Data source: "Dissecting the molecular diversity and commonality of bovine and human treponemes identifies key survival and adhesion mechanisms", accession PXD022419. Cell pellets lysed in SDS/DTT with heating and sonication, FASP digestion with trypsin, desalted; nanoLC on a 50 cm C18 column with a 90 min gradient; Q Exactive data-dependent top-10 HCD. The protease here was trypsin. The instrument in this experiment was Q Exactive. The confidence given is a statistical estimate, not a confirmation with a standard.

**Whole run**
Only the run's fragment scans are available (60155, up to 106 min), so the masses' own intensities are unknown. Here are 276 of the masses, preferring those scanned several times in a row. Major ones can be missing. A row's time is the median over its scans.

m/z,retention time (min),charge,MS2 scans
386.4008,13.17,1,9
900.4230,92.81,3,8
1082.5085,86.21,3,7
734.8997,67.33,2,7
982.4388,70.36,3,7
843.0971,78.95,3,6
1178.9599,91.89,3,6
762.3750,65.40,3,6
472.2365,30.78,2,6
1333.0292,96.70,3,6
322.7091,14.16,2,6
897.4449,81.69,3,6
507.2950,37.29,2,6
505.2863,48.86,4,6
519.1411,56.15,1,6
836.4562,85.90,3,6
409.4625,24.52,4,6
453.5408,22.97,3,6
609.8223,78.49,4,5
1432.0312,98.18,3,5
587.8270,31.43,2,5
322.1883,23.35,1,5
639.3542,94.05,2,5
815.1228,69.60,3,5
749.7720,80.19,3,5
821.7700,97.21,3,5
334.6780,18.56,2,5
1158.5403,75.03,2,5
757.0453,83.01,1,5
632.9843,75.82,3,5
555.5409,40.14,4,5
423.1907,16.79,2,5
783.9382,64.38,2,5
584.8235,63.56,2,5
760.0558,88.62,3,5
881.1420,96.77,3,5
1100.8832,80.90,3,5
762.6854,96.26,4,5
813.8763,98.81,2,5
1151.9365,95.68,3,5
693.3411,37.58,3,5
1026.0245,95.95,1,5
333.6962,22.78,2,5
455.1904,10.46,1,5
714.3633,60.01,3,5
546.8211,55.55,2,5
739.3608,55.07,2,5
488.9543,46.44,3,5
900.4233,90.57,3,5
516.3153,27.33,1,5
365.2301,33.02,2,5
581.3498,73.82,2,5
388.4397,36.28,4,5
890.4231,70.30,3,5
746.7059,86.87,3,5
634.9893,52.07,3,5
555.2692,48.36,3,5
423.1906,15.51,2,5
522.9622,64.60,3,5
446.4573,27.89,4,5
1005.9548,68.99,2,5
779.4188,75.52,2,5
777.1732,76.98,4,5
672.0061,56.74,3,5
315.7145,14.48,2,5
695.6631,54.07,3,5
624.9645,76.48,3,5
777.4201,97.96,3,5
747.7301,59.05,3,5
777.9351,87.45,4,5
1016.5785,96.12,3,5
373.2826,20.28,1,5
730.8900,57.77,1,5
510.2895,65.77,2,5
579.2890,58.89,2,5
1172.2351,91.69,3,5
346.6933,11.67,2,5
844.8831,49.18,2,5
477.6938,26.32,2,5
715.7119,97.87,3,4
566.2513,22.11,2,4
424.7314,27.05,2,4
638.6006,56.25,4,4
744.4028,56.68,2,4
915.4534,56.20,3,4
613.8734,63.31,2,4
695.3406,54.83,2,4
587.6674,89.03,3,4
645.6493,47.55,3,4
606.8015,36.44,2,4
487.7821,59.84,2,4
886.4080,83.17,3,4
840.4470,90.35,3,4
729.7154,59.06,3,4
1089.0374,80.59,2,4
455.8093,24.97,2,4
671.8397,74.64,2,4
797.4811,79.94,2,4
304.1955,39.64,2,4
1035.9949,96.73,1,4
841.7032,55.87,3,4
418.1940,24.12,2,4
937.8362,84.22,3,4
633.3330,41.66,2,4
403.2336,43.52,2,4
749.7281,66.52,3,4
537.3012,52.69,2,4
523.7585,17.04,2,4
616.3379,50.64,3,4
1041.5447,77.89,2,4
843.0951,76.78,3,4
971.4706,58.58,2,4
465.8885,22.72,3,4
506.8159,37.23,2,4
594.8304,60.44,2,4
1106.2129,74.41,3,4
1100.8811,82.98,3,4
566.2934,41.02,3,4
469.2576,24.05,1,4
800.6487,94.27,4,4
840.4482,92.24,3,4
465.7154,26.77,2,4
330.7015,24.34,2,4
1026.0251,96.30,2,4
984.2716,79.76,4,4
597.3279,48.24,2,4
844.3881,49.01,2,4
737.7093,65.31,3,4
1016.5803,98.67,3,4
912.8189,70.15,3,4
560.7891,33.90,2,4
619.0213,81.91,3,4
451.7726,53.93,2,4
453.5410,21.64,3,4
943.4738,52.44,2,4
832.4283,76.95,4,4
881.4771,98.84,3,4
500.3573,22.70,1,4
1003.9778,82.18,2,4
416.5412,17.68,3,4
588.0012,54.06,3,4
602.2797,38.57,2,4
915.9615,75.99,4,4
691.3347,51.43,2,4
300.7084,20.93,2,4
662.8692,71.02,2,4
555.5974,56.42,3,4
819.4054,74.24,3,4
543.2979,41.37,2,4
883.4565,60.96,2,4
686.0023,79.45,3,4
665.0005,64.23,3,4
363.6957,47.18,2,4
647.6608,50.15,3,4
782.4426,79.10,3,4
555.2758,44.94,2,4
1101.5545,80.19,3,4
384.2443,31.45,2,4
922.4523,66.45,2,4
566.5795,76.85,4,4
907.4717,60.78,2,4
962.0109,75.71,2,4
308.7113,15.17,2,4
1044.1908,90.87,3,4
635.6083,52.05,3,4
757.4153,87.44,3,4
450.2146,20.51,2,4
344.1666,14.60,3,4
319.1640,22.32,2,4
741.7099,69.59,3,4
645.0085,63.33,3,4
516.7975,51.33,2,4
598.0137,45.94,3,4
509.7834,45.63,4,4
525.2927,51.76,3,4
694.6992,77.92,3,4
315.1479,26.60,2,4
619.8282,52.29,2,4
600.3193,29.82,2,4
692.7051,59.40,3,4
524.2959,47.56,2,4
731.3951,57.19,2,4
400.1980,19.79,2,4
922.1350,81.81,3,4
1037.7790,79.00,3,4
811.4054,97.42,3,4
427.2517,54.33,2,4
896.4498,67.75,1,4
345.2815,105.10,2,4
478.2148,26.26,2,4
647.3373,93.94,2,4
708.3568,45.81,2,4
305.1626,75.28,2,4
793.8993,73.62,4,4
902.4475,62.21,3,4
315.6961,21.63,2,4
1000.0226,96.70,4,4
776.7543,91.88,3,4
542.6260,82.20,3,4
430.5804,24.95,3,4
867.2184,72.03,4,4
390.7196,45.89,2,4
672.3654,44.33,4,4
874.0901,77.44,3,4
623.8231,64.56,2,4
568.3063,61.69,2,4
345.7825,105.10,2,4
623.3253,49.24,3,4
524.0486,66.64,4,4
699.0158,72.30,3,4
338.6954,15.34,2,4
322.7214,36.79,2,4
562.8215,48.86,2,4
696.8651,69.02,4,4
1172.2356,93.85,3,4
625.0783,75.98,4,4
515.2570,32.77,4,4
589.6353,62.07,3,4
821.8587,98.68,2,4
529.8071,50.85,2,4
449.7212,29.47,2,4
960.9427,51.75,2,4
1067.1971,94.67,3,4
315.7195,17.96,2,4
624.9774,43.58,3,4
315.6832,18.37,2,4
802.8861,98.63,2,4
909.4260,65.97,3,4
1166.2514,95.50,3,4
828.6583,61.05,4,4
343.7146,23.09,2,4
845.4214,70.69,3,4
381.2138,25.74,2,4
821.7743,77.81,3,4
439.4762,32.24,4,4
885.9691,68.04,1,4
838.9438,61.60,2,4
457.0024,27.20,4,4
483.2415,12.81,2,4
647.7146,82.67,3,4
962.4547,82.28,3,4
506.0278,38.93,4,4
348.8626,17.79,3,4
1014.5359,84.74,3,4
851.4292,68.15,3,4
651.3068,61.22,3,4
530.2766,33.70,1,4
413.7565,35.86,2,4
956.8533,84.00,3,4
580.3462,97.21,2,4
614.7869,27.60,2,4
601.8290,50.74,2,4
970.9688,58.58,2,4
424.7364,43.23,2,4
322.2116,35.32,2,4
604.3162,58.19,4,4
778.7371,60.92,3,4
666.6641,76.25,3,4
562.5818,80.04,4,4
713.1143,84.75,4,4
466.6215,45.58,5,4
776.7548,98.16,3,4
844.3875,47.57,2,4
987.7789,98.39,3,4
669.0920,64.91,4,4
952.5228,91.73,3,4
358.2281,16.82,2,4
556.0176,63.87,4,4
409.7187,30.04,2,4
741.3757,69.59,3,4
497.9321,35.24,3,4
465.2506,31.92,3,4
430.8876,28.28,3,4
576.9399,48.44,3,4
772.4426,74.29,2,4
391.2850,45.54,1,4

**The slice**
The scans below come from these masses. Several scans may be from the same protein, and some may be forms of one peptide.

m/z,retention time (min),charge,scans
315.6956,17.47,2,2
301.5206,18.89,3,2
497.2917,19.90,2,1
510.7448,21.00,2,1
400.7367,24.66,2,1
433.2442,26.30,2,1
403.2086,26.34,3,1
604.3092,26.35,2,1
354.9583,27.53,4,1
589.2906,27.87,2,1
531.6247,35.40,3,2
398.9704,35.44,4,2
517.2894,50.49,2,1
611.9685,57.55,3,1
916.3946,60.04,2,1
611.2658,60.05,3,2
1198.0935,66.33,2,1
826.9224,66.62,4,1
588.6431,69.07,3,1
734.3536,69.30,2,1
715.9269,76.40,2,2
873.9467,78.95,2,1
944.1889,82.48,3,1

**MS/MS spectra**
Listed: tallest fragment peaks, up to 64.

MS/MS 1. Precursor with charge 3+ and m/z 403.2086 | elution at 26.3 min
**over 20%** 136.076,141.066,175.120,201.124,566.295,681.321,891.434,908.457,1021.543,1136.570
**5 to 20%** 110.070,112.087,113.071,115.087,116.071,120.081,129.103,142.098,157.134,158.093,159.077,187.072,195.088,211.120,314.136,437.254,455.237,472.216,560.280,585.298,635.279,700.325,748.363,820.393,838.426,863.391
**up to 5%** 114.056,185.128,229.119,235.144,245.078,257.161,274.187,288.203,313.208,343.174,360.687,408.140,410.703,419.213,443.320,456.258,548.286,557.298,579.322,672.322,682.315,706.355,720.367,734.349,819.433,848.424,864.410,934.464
Interpretation: ADIARDEYVR
ID confidence: 99%
From: Selenate reductase (FUT82_13445, A0AAE6IV61, Treponema phagedenis)
Peaks accounted for: y1+ 175.120 | y2+ 274.187 | y3+ 437.254 | y4+ 566.295 | y5+ 681.321 | y6++ 419.213 | y7+ 908.457 | y8+ 1021.543 | y9+ 1136.570 | b2+ 187.072 | y1-NH3+ 158.093 | y2-NH3+ 257.161 | y4-H2O+ 548.286 | y6-NH3+ 820.393 | y6-NH3++ 410.703 | y7-NH3+ 891.434 | y9-NH3++ 560.280 | a2+ 159.077 | int IA-CO 157.134 | int IA 185.128 | int DI-CO 201.124 | int DI 229.119 | int DE 245.078 | int ARD 343.174 | int DEY 408.140 | int DIAR 456.258 | int ARDE 472.216 | R-NH3 immonium 112.087 | Y immonium 136.076

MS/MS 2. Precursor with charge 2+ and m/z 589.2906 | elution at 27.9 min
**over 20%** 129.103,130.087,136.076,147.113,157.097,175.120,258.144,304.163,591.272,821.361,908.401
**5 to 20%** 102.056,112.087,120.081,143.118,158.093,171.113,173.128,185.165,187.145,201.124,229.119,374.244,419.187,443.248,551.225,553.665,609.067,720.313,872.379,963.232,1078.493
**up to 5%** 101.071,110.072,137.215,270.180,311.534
Interpretation: VGLSTETADER
ID confidence: 99%
From: Cation-transporting P-type ATPase N-terminal domain-containing protein (TPHV1_50145, A0A0B7H0U8, Treponema phagedenis)
Peaks accounted for: y1+ 175.120 | y2+ 304.163 | y3+ 419.187 | y5+ 591.272 | y6+ 720.313 | y7+ 821.361 | y8+ 908.401 | y10+ 1078.493 | b2+ 157.097 | b3+ 270.180 | y1-NH3+ 158.093 | a2+ 129.103 | int GL-CO 143.118 | int GL 171.113 | int LS-CO 173.128 | int LS 201.124 | int GLS 258.144 | E immonium 102.056 | R-NH3 immonium 112.087

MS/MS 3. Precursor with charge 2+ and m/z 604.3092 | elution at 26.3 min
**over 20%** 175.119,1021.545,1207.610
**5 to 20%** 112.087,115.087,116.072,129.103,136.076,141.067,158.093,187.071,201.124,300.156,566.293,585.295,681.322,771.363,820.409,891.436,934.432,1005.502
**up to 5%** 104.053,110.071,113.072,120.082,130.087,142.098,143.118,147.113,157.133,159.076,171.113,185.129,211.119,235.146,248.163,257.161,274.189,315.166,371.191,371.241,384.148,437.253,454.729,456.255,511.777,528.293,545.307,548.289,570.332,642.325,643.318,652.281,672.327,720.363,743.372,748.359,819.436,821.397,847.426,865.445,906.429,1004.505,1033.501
Same neutral mass as scan 1, at another charge and at about the same time. Recurring here: that scan's b2+, y1+, y2+, y3+, y4+, y5+ and y8+.
Interpretation: ADIARDEYVR
ID confidence: 99%
From: Selenate reductase (FUT82_13445, A0AAE6IV61, Treponema phagedenis)
Peaks accounted for: y1+ 175.119 | y2+ 274.189 | y3+ 437.253 | y4+ 566.293 | y5+ 681.322 | y7++ 454.729 | y8+ 1021.545 | b2+ 187.071 | b3+ 300.156 | b4+ 371.191 | b6+ 642.325 | b7+ 771.363 | b8+ 934.432 | b9+ 1033.501 | y1-NH3+ 158.093 | y2-NH3+ 257.161 | y4-H2O+ 548.289 | y6-NH3+ 820.409 | y7-NH3+ 891.436 | y8-NH3+ 1004.505 | a2+ 159.076 | a7+ 743.372 | a8+ 906.429 | a9+ 1005.502 | precursor+ 1207.610 | int IA-CO 157.133 | int IA 185.129 | int DIAR 456.255 | R-NH3 immonium 112.087 | Y immonium 136.076

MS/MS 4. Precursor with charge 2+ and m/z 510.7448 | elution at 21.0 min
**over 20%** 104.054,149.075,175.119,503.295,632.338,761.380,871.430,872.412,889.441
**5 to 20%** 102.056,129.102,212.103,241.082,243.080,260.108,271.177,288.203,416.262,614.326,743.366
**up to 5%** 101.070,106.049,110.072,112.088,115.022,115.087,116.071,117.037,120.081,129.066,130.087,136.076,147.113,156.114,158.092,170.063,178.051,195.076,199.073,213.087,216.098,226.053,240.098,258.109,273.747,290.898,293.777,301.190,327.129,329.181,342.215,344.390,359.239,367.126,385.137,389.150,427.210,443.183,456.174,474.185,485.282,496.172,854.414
Interpretation: MQEESGAIR
ID confidence: 99%
From: Mannosylglycerate hydrolase MGH1-like glycoside hydrolase domain-containing protein (FUT82_09345, A0A0B7GWX5, Treponema phagedenis)
Peaks accounted for: y1+ 175.119 | y2+ 288.203 | y3+ 359.239 | y4+ 416.262 | y5+ 503.295 | y6+ 632.338 | y7+ 761.380 | y8+ 889.441 | b2+ 260.108 | b3+ 389.150 | y1-NH3+ 158.092 | y2-NH3+ 271.177 | y3-NH3+ 342.215 | y5-H2O+ 485.282 | y6-H2O+ 614.326 | y7-H2O+ 743.366 | y8-H2O+ 871.430 | y8-NH3+ 872.412 | b2-NH3+ 243.080 | int GA 129.066 | int SGA 216.098 | int QE-H2O 240.098 | int QE 258.109 | int SGAI 329.181 | int QEES 474.185 | Q immonium 101.070 | E immonium 102.056 | M immonium 104.054 | R-NH3 immonium 112.088

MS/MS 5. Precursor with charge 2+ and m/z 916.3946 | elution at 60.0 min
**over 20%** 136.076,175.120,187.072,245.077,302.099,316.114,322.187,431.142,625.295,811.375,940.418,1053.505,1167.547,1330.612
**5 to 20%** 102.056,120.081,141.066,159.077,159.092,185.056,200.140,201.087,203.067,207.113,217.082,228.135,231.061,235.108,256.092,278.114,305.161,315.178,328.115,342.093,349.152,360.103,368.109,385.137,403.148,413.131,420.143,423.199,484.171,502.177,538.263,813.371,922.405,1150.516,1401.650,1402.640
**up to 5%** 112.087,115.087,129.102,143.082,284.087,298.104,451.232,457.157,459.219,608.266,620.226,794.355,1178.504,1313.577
Interpretation: ADDEAYNIEWSSEFR
ID confidence: 99%
From: Selenate reductase (FUT82_13445, A0AAE6IV61, Treponema phagedenis)
Peaks accounted for: y1+ 175.120 | y2+ 322.187 | y3+ 451.232 | y4+ 538.263 | y5+ 625.295 | y6+ 811.375 | y7+ 940.418 | y8+ 1053.505 | y9+ 1167.547 | y10+ 1330.612 | y11+ 1401.650 | b2+ 187.072 | b3+ 302.099 | b4+ 431.142 | b5+ 502.177 | y2-NH3+ 305.161 | y5-NH3+ 608.266 | y6-NH3+ 794.355 | y7-H2O+ 922.405 | y9-NH3+ 1150.516 | y10-NH3+ 1313.577 | b3-H2O+ 284.087 | b4-H2O+ 413.131 | b5-H2O+ 484.171 | a2+ 159.077 | a4+ 403.148 | int NI-CO 200.140 | int EA 201.087 | int DD-CO 203.067 | int AY-CO 207.113 | int SE 217.082 | int NI 228.135 | int DD 231.061 | int AY 235.108 | int DE 245.077 | int YN 278.114 | int DEA-H2O 298.104 | int DEA 316.114 | int DDE-H2O 342.093 | int AYN 349.152 | int DDE 360.103 | E immonium 102.056 | R-NH3 immonium 112.087 | F immonium 120.081 | Y immonium 136.076 | W immonium 159.092

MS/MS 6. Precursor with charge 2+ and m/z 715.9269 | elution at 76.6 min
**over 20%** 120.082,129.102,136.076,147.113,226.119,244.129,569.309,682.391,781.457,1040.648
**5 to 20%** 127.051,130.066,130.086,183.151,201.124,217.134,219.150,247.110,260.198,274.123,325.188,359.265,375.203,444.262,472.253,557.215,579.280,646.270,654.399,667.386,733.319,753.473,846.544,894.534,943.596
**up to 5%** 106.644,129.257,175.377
Interpretation: GSVFPPLNFIVIK
ID confidence: 99%
From: Mannosylglycerate hydrolase MGH1-like glycoside hydrolase domain-containing protein (FUT82_09345, A0A0B7GWX5, Treponema phagedenis)
Peaks accounted for: y1+ 147.113 | y2+ 260.198 | y3+ 359.265 | y7+ 846.544 | y8+ 943.596 | y9+ 1040.648 | b3+ 244.129 | y1-H2O+ 129.102 | y1-NH3+ 130.086 | b2-H2O+ 127.051 | b3-H2O+ 226.119 | int PLN 325.188 | int LNF 375.203 | int PLNF 472.253 | int PPLNF 569.309 | int PPLNFI 682.391 | F immonium 120.082

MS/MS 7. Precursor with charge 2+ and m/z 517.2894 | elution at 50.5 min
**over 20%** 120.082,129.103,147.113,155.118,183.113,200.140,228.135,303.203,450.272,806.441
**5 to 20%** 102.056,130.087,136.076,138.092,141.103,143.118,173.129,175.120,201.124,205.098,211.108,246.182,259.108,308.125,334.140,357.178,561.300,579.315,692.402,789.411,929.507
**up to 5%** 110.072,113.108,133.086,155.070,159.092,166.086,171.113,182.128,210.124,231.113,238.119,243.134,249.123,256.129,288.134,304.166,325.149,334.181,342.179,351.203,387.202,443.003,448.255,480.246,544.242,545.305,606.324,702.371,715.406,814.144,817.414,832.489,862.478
Interpretation: NLNLEFGVK
ID confidence: 99%
From: Selenate reductase (FUT82_13445, A0AAE6IV61, Treponema phagedenis)
Peaks accounted for: y1+ 147.113 | y2+ 246.182 | y3+ 303.203 | y4+ 450.272 | y5+ 579.315 | y6+ 692.402 | y7+ 806.441 | b2+ 228.135 | b3+ 342.179 | y1-H2O+ 129.103 | y1-NH3+ 130.087 | y5-H2O+ 561.300 | y7-NH3+ 789.411 | b2-H2O+ 210.124 | b2-NH3+ 211.108 | b3-NH3+ 325.149 | a2+ 200.140 | int FG 205.098 | int LE 243.134 | int FGV 304.166 | int EFG 334.140 | int NLE 357.178 | E immonium 102.056 | F immonium 120.082

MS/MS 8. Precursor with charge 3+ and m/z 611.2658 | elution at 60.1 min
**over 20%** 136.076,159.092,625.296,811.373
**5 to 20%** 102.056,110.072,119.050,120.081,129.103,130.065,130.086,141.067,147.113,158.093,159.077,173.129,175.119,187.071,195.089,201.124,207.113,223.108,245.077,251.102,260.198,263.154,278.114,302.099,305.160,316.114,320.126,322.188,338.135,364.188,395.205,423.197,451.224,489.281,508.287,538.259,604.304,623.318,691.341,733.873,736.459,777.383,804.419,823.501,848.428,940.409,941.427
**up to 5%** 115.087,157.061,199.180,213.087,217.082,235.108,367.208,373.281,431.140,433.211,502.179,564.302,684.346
The same neutral mass as scan 5, at another charge and at about the same time. Recurring here: scan 5's b5+, y1+, y2+, y3+, y4+, y5+, y6+ and y7+.
Interpretation: ADDEAYNIEWSSEFR
ID confidence: 99%
From: Selenate reductase (FUT82_13445, A0AAE6IV61, Treponema phagedenis)
Peaks accounted for: y1+ 175.119 | y2+ 322.188 | y3+ 451.224 | y4+ 538.259 | y5+ 625.296 | y6+ 811.373 | y7+ 940.409 | b2+ 187.071 | b3+ 302.099 | b4+ 431.140 | b5+ 502.179 | y1-NH3+ 158.093 | y2-NH3+ 305.160 | y3-H2O+ 433.211 | a2+ 159.077 | int AY-CO 207.113 | int SE 217.082 | int AY 235.108 | int DE 245.077 | int YN 278.114 | int DEA 316.114 | E immonium 102.056 | F immonium 120.081 | Y immonium 136.076 | W immonium 159.092
Likely co-fragmented peptide: SIGHIDPGAYSSYLIIK (3+, m/z 612.00): y1+ 147.113 | b2+ 201.124 | y2+ 260.198 | y3+ 373.281 | b4+ 395.205 | b5+ 508.287 | b6+ 623.318 | y6+ 736.459 | b9+ 848.428

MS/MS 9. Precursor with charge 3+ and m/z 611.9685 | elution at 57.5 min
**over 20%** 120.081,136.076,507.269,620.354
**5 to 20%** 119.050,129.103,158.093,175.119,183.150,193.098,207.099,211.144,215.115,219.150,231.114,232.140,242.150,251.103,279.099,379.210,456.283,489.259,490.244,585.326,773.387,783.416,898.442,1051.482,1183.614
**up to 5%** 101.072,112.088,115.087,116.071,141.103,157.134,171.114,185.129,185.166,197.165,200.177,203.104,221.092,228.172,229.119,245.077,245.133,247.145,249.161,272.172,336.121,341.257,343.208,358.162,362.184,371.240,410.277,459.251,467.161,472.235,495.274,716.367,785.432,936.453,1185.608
Interpretation: KVLDEMGYDYIQFGR
ID confidence: 99%
From: Selenate reductase (FUT82_13445, A0AAE6IV61, Treponema phagedenis)
Peaks accounted for: y1+ 175.119 | y2+ 232.140 | y3+ 379.210 | y4+ 507.269 | y5+ 620.354 | y6+ 783.416 | y7+ 898.442 | b2+ 228.172 | b3+ 341.257 | b4+ 456.283 | b5+ 585.326 | b6+ 716.367 | b7+ 773.387 | b8+ 936.453 | b9+ 1051.482 | y1-NH3+ 158.093 | y2-NH3+ 215.115 | y3-NH3+ 362.184 | y4-H2O+ 489.259 | y4-NH3+ 490.244 | b2-NH3+ 211.144 | a2+ 200.177 | int GY-CO 193.098 | int GY 221.092 | int LD 229.119 | int IQ 242.150 | int DE 245.077 | int YD-CO 251.103 | int YD 279.099 | int GYD 336.121 | int LDE 358.162 | int MGYD 467.161 | Q immonium 101.072 | R-NH3 immonium 112.088 | F immonium 120.081 | Y immonium 136.076

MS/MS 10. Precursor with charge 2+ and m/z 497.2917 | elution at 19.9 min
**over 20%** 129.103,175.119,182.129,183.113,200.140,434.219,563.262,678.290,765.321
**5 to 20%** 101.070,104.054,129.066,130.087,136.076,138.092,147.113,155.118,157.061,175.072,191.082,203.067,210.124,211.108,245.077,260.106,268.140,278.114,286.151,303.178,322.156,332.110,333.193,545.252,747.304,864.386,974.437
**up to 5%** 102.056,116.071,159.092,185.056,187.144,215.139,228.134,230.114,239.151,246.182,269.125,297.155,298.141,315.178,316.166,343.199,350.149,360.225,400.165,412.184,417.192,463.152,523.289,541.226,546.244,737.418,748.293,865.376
Interpretation: KQTIYNVK
ID confidence: 90%
From: Selenate reductase (FUT82_13445, A0AAE6IV61, Treponema phagedenis)
Peaks accounted for: y1+ 147.113 | y2+ 246.182 | y3+ 360.225 | y4+ 523.289 | y6+ 737.418 | y1-H2O+ 129.103 | y1-NH3+ 130.087 | y3-NH3+ 343.199 | b2-H2O+ 239.151 | Q immonium 101.070 | Y immonium 136.076
Likely co-fragmented peptide: QVSDEMQR (2+, m/z 496.73): y1+ 175.119 | b2+ 228.134 | y2+ 303.178 | y3+ 434.219 | y4+ 563.262 | y5+ 678.290 | y6+ 765.321 | y7+ 864.386

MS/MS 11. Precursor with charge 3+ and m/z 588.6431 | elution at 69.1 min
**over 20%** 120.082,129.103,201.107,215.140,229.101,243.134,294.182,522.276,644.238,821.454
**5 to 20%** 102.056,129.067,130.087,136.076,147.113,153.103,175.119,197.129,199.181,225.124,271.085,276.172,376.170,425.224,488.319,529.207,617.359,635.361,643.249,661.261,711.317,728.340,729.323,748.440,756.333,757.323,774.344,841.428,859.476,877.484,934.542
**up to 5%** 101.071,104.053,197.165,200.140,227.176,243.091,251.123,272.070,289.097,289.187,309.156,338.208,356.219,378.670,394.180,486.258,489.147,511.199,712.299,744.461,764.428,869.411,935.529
Interpretation: QC(cam)KEDLIELLPMFK
ID confidence: 99%
From: Selenate reductase (FUT82_13445, A0AAE6IV61, Treponema phagedenis)
Peaks accounted for: y1+ 147.113 | y2+ 294.182 | y3+ 425.224 | y4+ 522.276 | y5+ 635.361 | y6+ 748.440 | y7+ 877.484 | b2+ 289.097 | b5+ 661.261 | b6+ 774.344 | y1-H2O+ 129.103 | y1-NH3+ 130.087 | y2-H2O+ 276.172 | y7-H2O+ 859.476 | b2-H2O+ 271.085 | b2-NH3+ 272.070 | b4-NH3+ 529.207 | b5-H2O+ 643.249 | b5-NH3+ 644.238 | b6-H2O+ 756.333 | b6-NH3+ 757.323 | b6-H2O++ 378.670 | b7-H2O+ 869.411 | a1+ 101.071 | int LI-CO 199.181 | int PM-CO 201.107 | int IE-CO 215.140 | int IE-H2O 225.124 | int LI 227.176 | int PM 229.101 | int IE 243.134 | int LIE-H2O 338.208 | int LIE 356.219 | int PMF 376.170 | int KEDL 486.258 | E immonium 102.056 | M immonium 104.053 | F immonium 120.082

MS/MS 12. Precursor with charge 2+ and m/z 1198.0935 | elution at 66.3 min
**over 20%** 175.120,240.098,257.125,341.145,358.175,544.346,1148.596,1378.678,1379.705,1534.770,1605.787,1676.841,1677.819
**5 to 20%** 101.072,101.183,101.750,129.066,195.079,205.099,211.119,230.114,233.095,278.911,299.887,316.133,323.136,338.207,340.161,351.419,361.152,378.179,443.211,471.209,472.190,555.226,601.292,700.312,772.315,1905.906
Interpretation: no reliable match

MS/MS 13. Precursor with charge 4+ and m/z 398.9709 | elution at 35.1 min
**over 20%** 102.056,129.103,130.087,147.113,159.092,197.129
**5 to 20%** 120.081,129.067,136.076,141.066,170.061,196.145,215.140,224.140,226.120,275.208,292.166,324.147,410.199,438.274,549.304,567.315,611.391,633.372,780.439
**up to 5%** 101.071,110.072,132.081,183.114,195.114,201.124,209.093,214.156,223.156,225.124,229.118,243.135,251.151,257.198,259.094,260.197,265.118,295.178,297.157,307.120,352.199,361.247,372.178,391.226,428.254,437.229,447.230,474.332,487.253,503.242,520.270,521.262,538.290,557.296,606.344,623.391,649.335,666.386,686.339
Interpretation: QLADKLEEVEYKK
ID confidence: 90%
From: Selenate reductase (FUT82_13445, A0AAE6IV61, Treponema phagedenis)
Peaks accounted for: y1+ 147.113 | y2+ 275.208 | y3+ 438.274 | y4+ 567.315 | y5+ 666.386 | y1-H2O+ 129.103 | y1-NH3+ 130.087 | y2-H2O+ 257.198 | y4-H2O+ 549.304 | b2-H2O+ 224.140 | b2-NH3+ 225.124 | b3-H2O+ 295.178 | a1+ 101.071 | a2+ 214.156 | int LEE 372.178 | int LADK 428.254 | E immonium 102.056 | Y immonium 136.076

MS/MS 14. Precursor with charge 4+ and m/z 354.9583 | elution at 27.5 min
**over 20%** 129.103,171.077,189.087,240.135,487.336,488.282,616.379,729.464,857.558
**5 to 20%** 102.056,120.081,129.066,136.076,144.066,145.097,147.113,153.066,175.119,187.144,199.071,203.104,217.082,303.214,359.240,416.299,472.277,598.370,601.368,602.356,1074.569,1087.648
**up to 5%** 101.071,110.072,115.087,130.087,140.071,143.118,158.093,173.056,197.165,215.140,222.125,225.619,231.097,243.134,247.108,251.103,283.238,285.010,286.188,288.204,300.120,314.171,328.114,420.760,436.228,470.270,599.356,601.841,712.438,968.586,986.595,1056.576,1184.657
Interpretation: ITDTEKIEALRK
ID confidence: 99%
From: Selenate reductase (FUT82_13445, A0AAE6IV61, Treponema phagedenis)
Peaks accounted for: y1+ 147.113 | y2+ 303.214 | y3+ 416.299 | y4+ 487.336 | y5+ 616.379 | y6+ 729.464 | y7+ 857.558 | y8+ 986.595 | y9+ 1087.648 | y10++ 601.841 | b2+ 215.140 | y1-H2O+ 129.103 | y1-NH3+ 130.087 | y2-NH3+ 286.188 | y5-H2O+ 598.370 | y5-NH3+ 599.356 | y6-NH3+ 712.438 | y8-H2O+ 968.586 | y10-H2O+ 1184.657 | a2+ 187.144 | int IEA 314.171 | int EALR 470.270 | int TEKI 472.277 | E immonium 102.056

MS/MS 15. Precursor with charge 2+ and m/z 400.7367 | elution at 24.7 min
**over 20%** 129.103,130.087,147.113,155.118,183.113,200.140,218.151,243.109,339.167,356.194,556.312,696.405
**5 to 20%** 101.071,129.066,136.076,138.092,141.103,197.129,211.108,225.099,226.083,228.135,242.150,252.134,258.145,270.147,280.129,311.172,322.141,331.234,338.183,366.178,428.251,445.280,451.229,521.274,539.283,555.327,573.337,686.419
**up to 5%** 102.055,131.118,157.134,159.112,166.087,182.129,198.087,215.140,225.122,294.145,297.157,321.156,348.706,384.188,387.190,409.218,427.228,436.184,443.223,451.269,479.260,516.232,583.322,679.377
Interpretation: NLQNLAK
ID confidence: 99%
From: Selenate reductase (FUT82_13445, A0AAE6IV61, Treponema phagedenis)
Peaks accounted for: y1+ 147.113 | y2+ 218.151 | y3+ 331.234 | y4+ 445.280 | y5+ 573.337 | y6+ 686.419 | b2+ 228.135 | b3+ 356.194 | b5+ 583.322 | y1-H2O+ 129.103 | y1-NH3+ 130.087 | y4-NH3+ 428.251 | y5-NH3+ 556.312 | b2-NH3+ 211.108 | b3-H2O+ 338.183 | b3-NH3+ 339.167 | a2+ 200.140 | a5+ 555.327 | int LQ 242.150 | int QN 243.109 | int QNLA 427.228 | Q immonium 101.071

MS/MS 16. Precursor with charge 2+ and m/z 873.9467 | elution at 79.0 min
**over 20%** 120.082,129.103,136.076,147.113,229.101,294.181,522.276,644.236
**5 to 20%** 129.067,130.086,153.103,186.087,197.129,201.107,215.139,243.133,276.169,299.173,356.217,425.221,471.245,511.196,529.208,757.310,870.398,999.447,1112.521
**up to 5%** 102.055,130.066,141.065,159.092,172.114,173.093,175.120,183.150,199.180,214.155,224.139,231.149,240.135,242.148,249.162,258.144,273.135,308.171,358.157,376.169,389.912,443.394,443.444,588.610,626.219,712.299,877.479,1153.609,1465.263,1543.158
Against scan 11, this peptide measures about 17.03 Da lighter. Recurring here: that scan's y1+, y2+, y3+, y4+ and y7+. Shifted by that mass: scan 11's b5+ to 644.236, b6+ to 757.310.
Interpretation: (pyro)-QC(cam)KEDLIELLPMFK
ID confidence: 99%
From: Selenate reductase (FUT82_13445, A0AAE6IV61, Treponema phagedenis)
Peaks accounted for: y1+ 147.113 | y2+ 294.181 | y3+ 425.221 | y4+ 522.276 | y7+ 877.479 | b4+ 529.208 | b5+ 644.236 | b6+ 757.310 | b7+ 870.398 | b8+ 999.447 | b9+ 1112.521 | y1-H2O+ 129.103 | y1-NH3+ 130.086 | y2-H2O+ 276.169 | b4-H2O+ 511.196 | b5-H2O+ 626.219 | int PM-CO 201.107 | int IE-CO 215.139 | int PM 229.101 | int KE-H2O 240.135 | int IE 243.133 | int KE 258.144 | int LIE 356.217 | int PMF 376.169 | int EDLI 471.245 | E immonium 102.055 | F immonium 120.082

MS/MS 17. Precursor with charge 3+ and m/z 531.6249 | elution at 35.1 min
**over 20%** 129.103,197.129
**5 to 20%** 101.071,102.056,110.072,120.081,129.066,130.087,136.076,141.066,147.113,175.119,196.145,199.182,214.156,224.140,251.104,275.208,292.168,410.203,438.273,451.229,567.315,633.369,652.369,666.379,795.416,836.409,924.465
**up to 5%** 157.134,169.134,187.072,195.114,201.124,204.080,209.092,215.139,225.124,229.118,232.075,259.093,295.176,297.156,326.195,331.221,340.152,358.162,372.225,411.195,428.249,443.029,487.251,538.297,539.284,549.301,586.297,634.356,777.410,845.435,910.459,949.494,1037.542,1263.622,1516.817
Same neutral mass as scan 13, in a different charge state and at about the same time. Shared peaks include that scan's y1+, y2+, y3+, y4+ and y5+.
Interpretation: QLADKLEEVEYKK
ID confidence: 99%
From: Selenate reductase (FUT82_13445, A0AAE6IV61, Treponema phagedenis)
Peaks accounted for: y1+ 147.113 | y2+ 275.208 | y3+ 438.273 | y4+ 567.315 | y5+ 666.379 | y6+ 795.416 | y7+ 924.465 | y8+ 1037.542 | y1-H2O+ 129.103 | y1-NH3+ 130.087 | y4-H2O+ 549.301 | y6-H2O+ 777.410 | y10-NH3+ 1263.622 | b2-H2O+ 224.140 | b2-NH3+ 225.124 | b3-H2O+ 295.176 | b4-H2O+ 410.203 | b4-NH3+ 411.195 | b5-H2O+ 538.297 | b5-NH3+ 539.284 | b6-NH3+ 652.369 | b6-H2O++ 326.195 | b8-NH3+ 910.459 | a1+ 101.071 | a2+ 214.156 | int EEV-H2O 340.152 | int EEV 358.162 | int LADK 428.249 | E immonium 102.056 | Y immonium 136.076

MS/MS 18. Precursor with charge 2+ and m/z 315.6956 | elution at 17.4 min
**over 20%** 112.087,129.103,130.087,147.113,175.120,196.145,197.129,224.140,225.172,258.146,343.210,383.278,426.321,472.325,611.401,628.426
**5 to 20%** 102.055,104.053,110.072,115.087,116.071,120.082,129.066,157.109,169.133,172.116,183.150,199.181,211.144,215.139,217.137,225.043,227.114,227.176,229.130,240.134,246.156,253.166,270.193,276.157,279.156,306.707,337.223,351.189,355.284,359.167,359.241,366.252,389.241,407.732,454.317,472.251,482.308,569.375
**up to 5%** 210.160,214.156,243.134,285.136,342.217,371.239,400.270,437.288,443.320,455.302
Interpretation: not identified

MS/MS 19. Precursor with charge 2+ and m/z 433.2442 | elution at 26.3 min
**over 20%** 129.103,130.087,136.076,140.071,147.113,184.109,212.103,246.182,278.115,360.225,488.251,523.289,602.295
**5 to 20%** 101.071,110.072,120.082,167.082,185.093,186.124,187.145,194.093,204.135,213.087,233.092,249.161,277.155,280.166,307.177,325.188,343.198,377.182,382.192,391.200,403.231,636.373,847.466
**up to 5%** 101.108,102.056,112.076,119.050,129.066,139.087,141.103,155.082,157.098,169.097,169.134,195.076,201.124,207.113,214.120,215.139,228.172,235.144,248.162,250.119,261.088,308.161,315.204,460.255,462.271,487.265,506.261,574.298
Relative to scan 10, this peptide measures about 128.10 Da lighter. Recurring here: that scan's y1+, y2+, y3+ and y4+.
Interpretation: QTIYNVK
ID confidence: 99%
From: Selenate reductase (FUT82_13445, A0AAE6IV61, Treponema phagedenis)
Peaks accounted for: y1+ 147.113 | y2+ 246.182 | y3+ 360.225 | y4+ 523.289 | y5+ 636.373 | b3+ 343.198 | b4+ 506.261 | y1-H2O+ 129.103 | y1-NH3+ 130.087 | y2-H2O+ 228.172 | b2-H2O+ 212.103 | b2-NH3+ 213.087 | b3-H2O+ 325.188 | b4-H2O+ 488.251 | b5-H2O+ 602.295 | a1+ 101.071 | a3+ 315.204 | int NV-CO 186.124 | int TI-CO 187.145 | int NV 214.120 | int TI 215.139 | int IY-CO 249.161 | int YN-CO 250.119 | int IY 277.155 | int YN 278.115 | int YNV 377.182 | int IYN 391.200 | K immonium 101.108 | Y immonium 136.076

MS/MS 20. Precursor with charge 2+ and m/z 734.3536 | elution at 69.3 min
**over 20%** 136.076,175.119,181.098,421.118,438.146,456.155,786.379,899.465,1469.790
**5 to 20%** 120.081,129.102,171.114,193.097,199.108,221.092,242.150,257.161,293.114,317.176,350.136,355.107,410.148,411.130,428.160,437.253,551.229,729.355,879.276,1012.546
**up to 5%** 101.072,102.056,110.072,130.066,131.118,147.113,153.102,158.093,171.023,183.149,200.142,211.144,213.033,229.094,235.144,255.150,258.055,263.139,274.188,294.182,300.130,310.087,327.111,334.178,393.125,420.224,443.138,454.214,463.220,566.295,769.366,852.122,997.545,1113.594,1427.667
Interpretation: C(cam)N(-nh3)PTLLGYEYVR
ID confidence: 75%
From: Selenate reductase (FUT82_13445, A0AAE6IV61, Treponema phagedenis), if the peptide is right
Peaks accounted for: y1+ 175.119 | y2+ 274.188 | y3+ 437.253 | y4+ 566.295 | y5+ 729.355 | y6+ 786.379 | y7+ 899.465 | y8+ 1012.546 | y9+ 1113.594 | b2+ 258.055 | b3+ 355.107 | b4+ 456.155 | y1-NH3+ 158.093 | y2-NH3+ 257.161 | y3-NH3+ 420.224 | b4-H2O+ 438.146 | b5-H2O+ 551.229 | a3+ 327.111 | a4+ 428.160 | int LG 171.114 | int PT-H2O 181.098 | int GY-CO 193.097 | int PT 199.108 | int GY 221.092 | int YV-CO 235.144 | int YV 263.139 | int YE 293.114 | int LGY 334.178 | int GYE 350.136 | int LGYE 463.220 | E immonium 102.056 | Y immonium 136.076

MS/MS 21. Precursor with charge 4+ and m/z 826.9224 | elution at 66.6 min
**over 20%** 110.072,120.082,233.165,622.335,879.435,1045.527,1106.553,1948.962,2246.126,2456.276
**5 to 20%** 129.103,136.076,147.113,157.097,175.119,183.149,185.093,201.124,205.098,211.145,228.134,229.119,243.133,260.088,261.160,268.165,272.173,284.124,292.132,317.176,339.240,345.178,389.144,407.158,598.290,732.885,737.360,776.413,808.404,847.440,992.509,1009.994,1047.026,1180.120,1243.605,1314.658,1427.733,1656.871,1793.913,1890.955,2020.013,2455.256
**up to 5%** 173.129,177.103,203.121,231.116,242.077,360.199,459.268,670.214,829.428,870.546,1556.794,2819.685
Interpretation: IFGSDLESPLGVAAGPHTQLAHNIAADYVGGAR
ID confidence: 99%
From: Selenate reductase (FUT82_13445, A0AAE6IV61, Treponema phagedenis)
Peaks accounted for: y1+ 175.119 | y4+ 360.199 | y5+ 459.268 | y6+ 622.335 | y7+ 737.360 | y8+ 808.404 | y9+ 879.435 | y10+ 992.509 | y11+ 1106.553 | y12+ 1243.605 | y13+ 1314.658 | y14+ 1427.733 | y16+ 1656.871 | y17+ 1793.913 | y18+ 1890.955 | y20++ 1009.994 | y21++ 1045.527 | y23+ 2246.126 | y24++ 1180.120 | y25+ 2456.276 | b2+ 261.160 | b32-H2O++ 1556.794 | a2+ 233.165 | int GV-CO 129.103 | int GV 157.097 | int FG-CO 177.103 | int PL-CO 183.149 | int SP 185.093 | int DL-CO 201.124 | int FG 205.098 | int PL 211.145 | int NI 228.134 | int DL 229.119 | int GSD-H2O 242.077 | int LE 243.133 | int GSD 260.088 | int PLG 268.165 | int FGS 292.132 | int FGSD 407.158 | H immonium 110.072 | F immonium 120.082 | Y immonium 136.076

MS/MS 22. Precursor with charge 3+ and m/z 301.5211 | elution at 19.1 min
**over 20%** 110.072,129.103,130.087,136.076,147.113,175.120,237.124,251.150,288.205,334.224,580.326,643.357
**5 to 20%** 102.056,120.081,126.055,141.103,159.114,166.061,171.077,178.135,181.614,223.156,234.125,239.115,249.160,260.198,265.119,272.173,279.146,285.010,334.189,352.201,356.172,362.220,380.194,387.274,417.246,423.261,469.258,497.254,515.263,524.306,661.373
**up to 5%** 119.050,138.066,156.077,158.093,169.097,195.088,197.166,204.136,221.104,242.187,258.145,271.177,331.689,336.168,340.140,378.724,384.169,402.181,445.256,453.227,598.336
Interpretation: KLHTYIK
ID confidence: 99%
From: Selenate reductase (FUT82_13445, A0AAE6IV61, Treponema phagedenis)
Peaks accounted for: y1+ 147.113 | y2+ 260.198 | y3+ 423.261 | y4+ 524.306 | y5+ 661.373 | b2+ 242.187 | b5+ 643.357 | b6++ 378.724 | y1-H2O+ 129.103 | y1-NH3+ 130.087 | b3-NH3+ 362.220 | b3-NH3++ 181.614 | int HT-H2O 221.104 | int LH-CO 223.156 | int TY-CO 237.124 | int HT 239.115 | int LH 251.150 | int TY 265.119 | int LHT-H2O 334.189 | int LHT 352.201 | int HTY-H2O 384.169 | int HTY 402.181 | int LHTY 515.263 | H immonium 110.072 | Y immonium 136.076

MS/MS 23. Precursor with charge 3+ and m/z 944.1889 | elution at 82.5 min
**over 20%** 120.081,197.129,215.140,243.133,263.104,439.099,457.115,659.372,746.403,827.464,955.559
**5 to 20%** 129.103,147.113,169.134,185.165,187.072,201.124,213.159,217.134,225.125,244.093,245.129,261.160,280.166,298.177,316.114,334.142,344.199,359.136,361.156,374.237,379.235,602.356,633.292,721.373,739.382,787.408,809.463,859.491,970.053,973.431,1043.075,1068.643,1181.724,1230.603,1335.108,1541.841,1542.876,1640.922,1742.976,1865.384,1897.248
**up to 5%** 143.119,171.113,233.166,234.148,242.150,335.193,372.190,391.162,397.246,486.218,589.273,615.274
Interpretation: ELFDAGIFPVTVC(cam)TVLLKPAGLDNLK
ID confidence: 99%
From: Selenate reductase (FUT82_13445, A0AAE6IV61, Treponema phagedenis)
Peaks accounted for: y1+ 147.113 | y3+ 374.237 | y5+ 602.356 | y6+ 659.372 | y8+ 827.464 | y9+ 955.559 | y10+ 1068.643 | y11+ 1181.724 | y14+ 1541.841 | y15+ 1640.922 | y19++ 1043.075 | b2+ 243.133 | b6+ 633.292 | y1-H2O+ 129.103 | y8-H2O+ 809.463 | b2-H2O+ 225.125 | b3-H2O+ 372.190 | b6-H2O+ 615.274 | a2+ 215.140 | int GI-CO 143.119 | int PV-CO 169.134 | int GI 171.113 | int VL-CO 185.165 | int DA 187.072 | int PV 197.129 | int VT 201.124 | int VL 213.159 | int FP-CO 217.134 | int LF-CO 233.166 | int AGI 242.150 | int DAG 244.093 | int FP 245.129 | int LF 261.160 | int FD 263.104 | int PVT-H2O 280.166 | int PVT 298.177 | int FDA 334.142 | int FPV 344.199 | int TVC(cam) 361.156 | int FDAG 391.162 | int PVTV 397.246 | F immonium 120.081

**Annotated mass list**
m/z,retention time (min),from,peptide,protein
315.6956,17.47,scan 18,unknown,-
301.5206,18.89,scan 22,KLHTYIK,Selenate reductase (A0AAE6IV61)
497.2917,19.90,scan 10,KQTIYNVK,Selenate reductase (A0AAE6IV61)
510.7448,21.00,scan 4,MQEESGAIR,Mannosylglycerate hydrolase MGH1-like glycoside hydrolase domain-containing protein (A0A0B7GWX5)
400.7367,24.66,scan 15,NLQNLAK,Selenate reductase (A0AAE6IV61)
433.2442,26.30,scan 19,QTIYNVK,Selenate reductase (A0AAE6IV61)
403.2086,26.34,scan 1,ADIARDEYVR,Selenate reductase (A0AAE6IV61)
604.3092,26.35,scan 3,ADIARDEYVR,Selenate reductase (A0AAE6IV61)
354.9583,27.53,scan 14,ITDTEKIEALRK,Selenate reductase (A0AAE6IV61)
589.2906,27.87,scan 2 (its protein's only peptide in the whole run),VGLSTETADER,Cation-transporting P-type ATPase N-terminal domain-containing protein (A0A0B7H0U8) (rests on one peptide)
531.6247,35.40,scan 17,QLADKLEEVEYKK,Selenate reductase (A0AAE6IV61)
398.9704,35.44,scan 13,QLADKLEEVEYKK,Selenate reductase (A0AAE6IV61)
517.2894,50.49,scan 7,NLNLEFGVK,Selenate reductase (A0AAE6IV61)
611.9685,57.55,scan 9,KVLDEMGYDYIQFGR,Selenate reductase (A0AAE6IV61)
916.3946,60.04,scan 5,ADDEAYNIEWSSEFR,Selenate reductase (A0AAE6IV61)
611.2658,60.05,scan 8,ADDEAYNIEWSSEFR,Selenate reductase (A0AAE6IV61)
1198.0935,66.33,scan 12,unknown,-
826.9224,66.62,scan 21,IFGSDLESPLGVAAGPHTQLAHNIAADYVGGAR,Selenate reductase (A0AAE6IV61)
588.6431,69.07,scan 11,QC(cam)KEDLIELLPMFK,Selenate reductase (A0AAE6IV61)
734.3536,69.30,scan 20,C(cam)N(-nh3)PTLLGYEYVR (uncertain),"Selenate reductase (A0AAE6IV61), if the peptide is right"
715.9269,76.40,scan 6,GSVFPPLNFIVIK,Mannosylglycerate hydrolase MGH1-like glycoside hydrolase domain-containing protein (A0A0B7GWX5)
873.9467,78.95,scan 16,(pyro)-QC(cam)KEDLIELLPMFK,Selenate reductase (A0AAE6IV61)
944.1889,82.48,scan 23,ELFDAGIFPVTVC(cam)TVLLKPAGLDNLK,Selenate reductase (A0AAE6IV61)

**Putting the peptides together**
- Scans 1, 3, 5, 7, 8, 9, 10, 11, 13, 14, 15, 16, 17, 19, 21, 22 and 23: 13 peptides of Selenate reductase (FUT82_13445, A0AAE6IV61, Treponema phagedenis). These scans cover residues 24-31, 44-76, 100-124, 180-193, 236-242, 255-269, 287-302, 362-400 and 403-414 of its 560 residues. Scan 20 may belong here too.
- Scans 4 and 6: 2 peptides of Mannosylglycerate hydrolase MGH1-like glycoside hydrolase domain-containing protein (FUT82_09345, A0A0B7GWX5, Treponema phagedenis). These scans cover residues 86-94 and 303-315 of its 476 residues.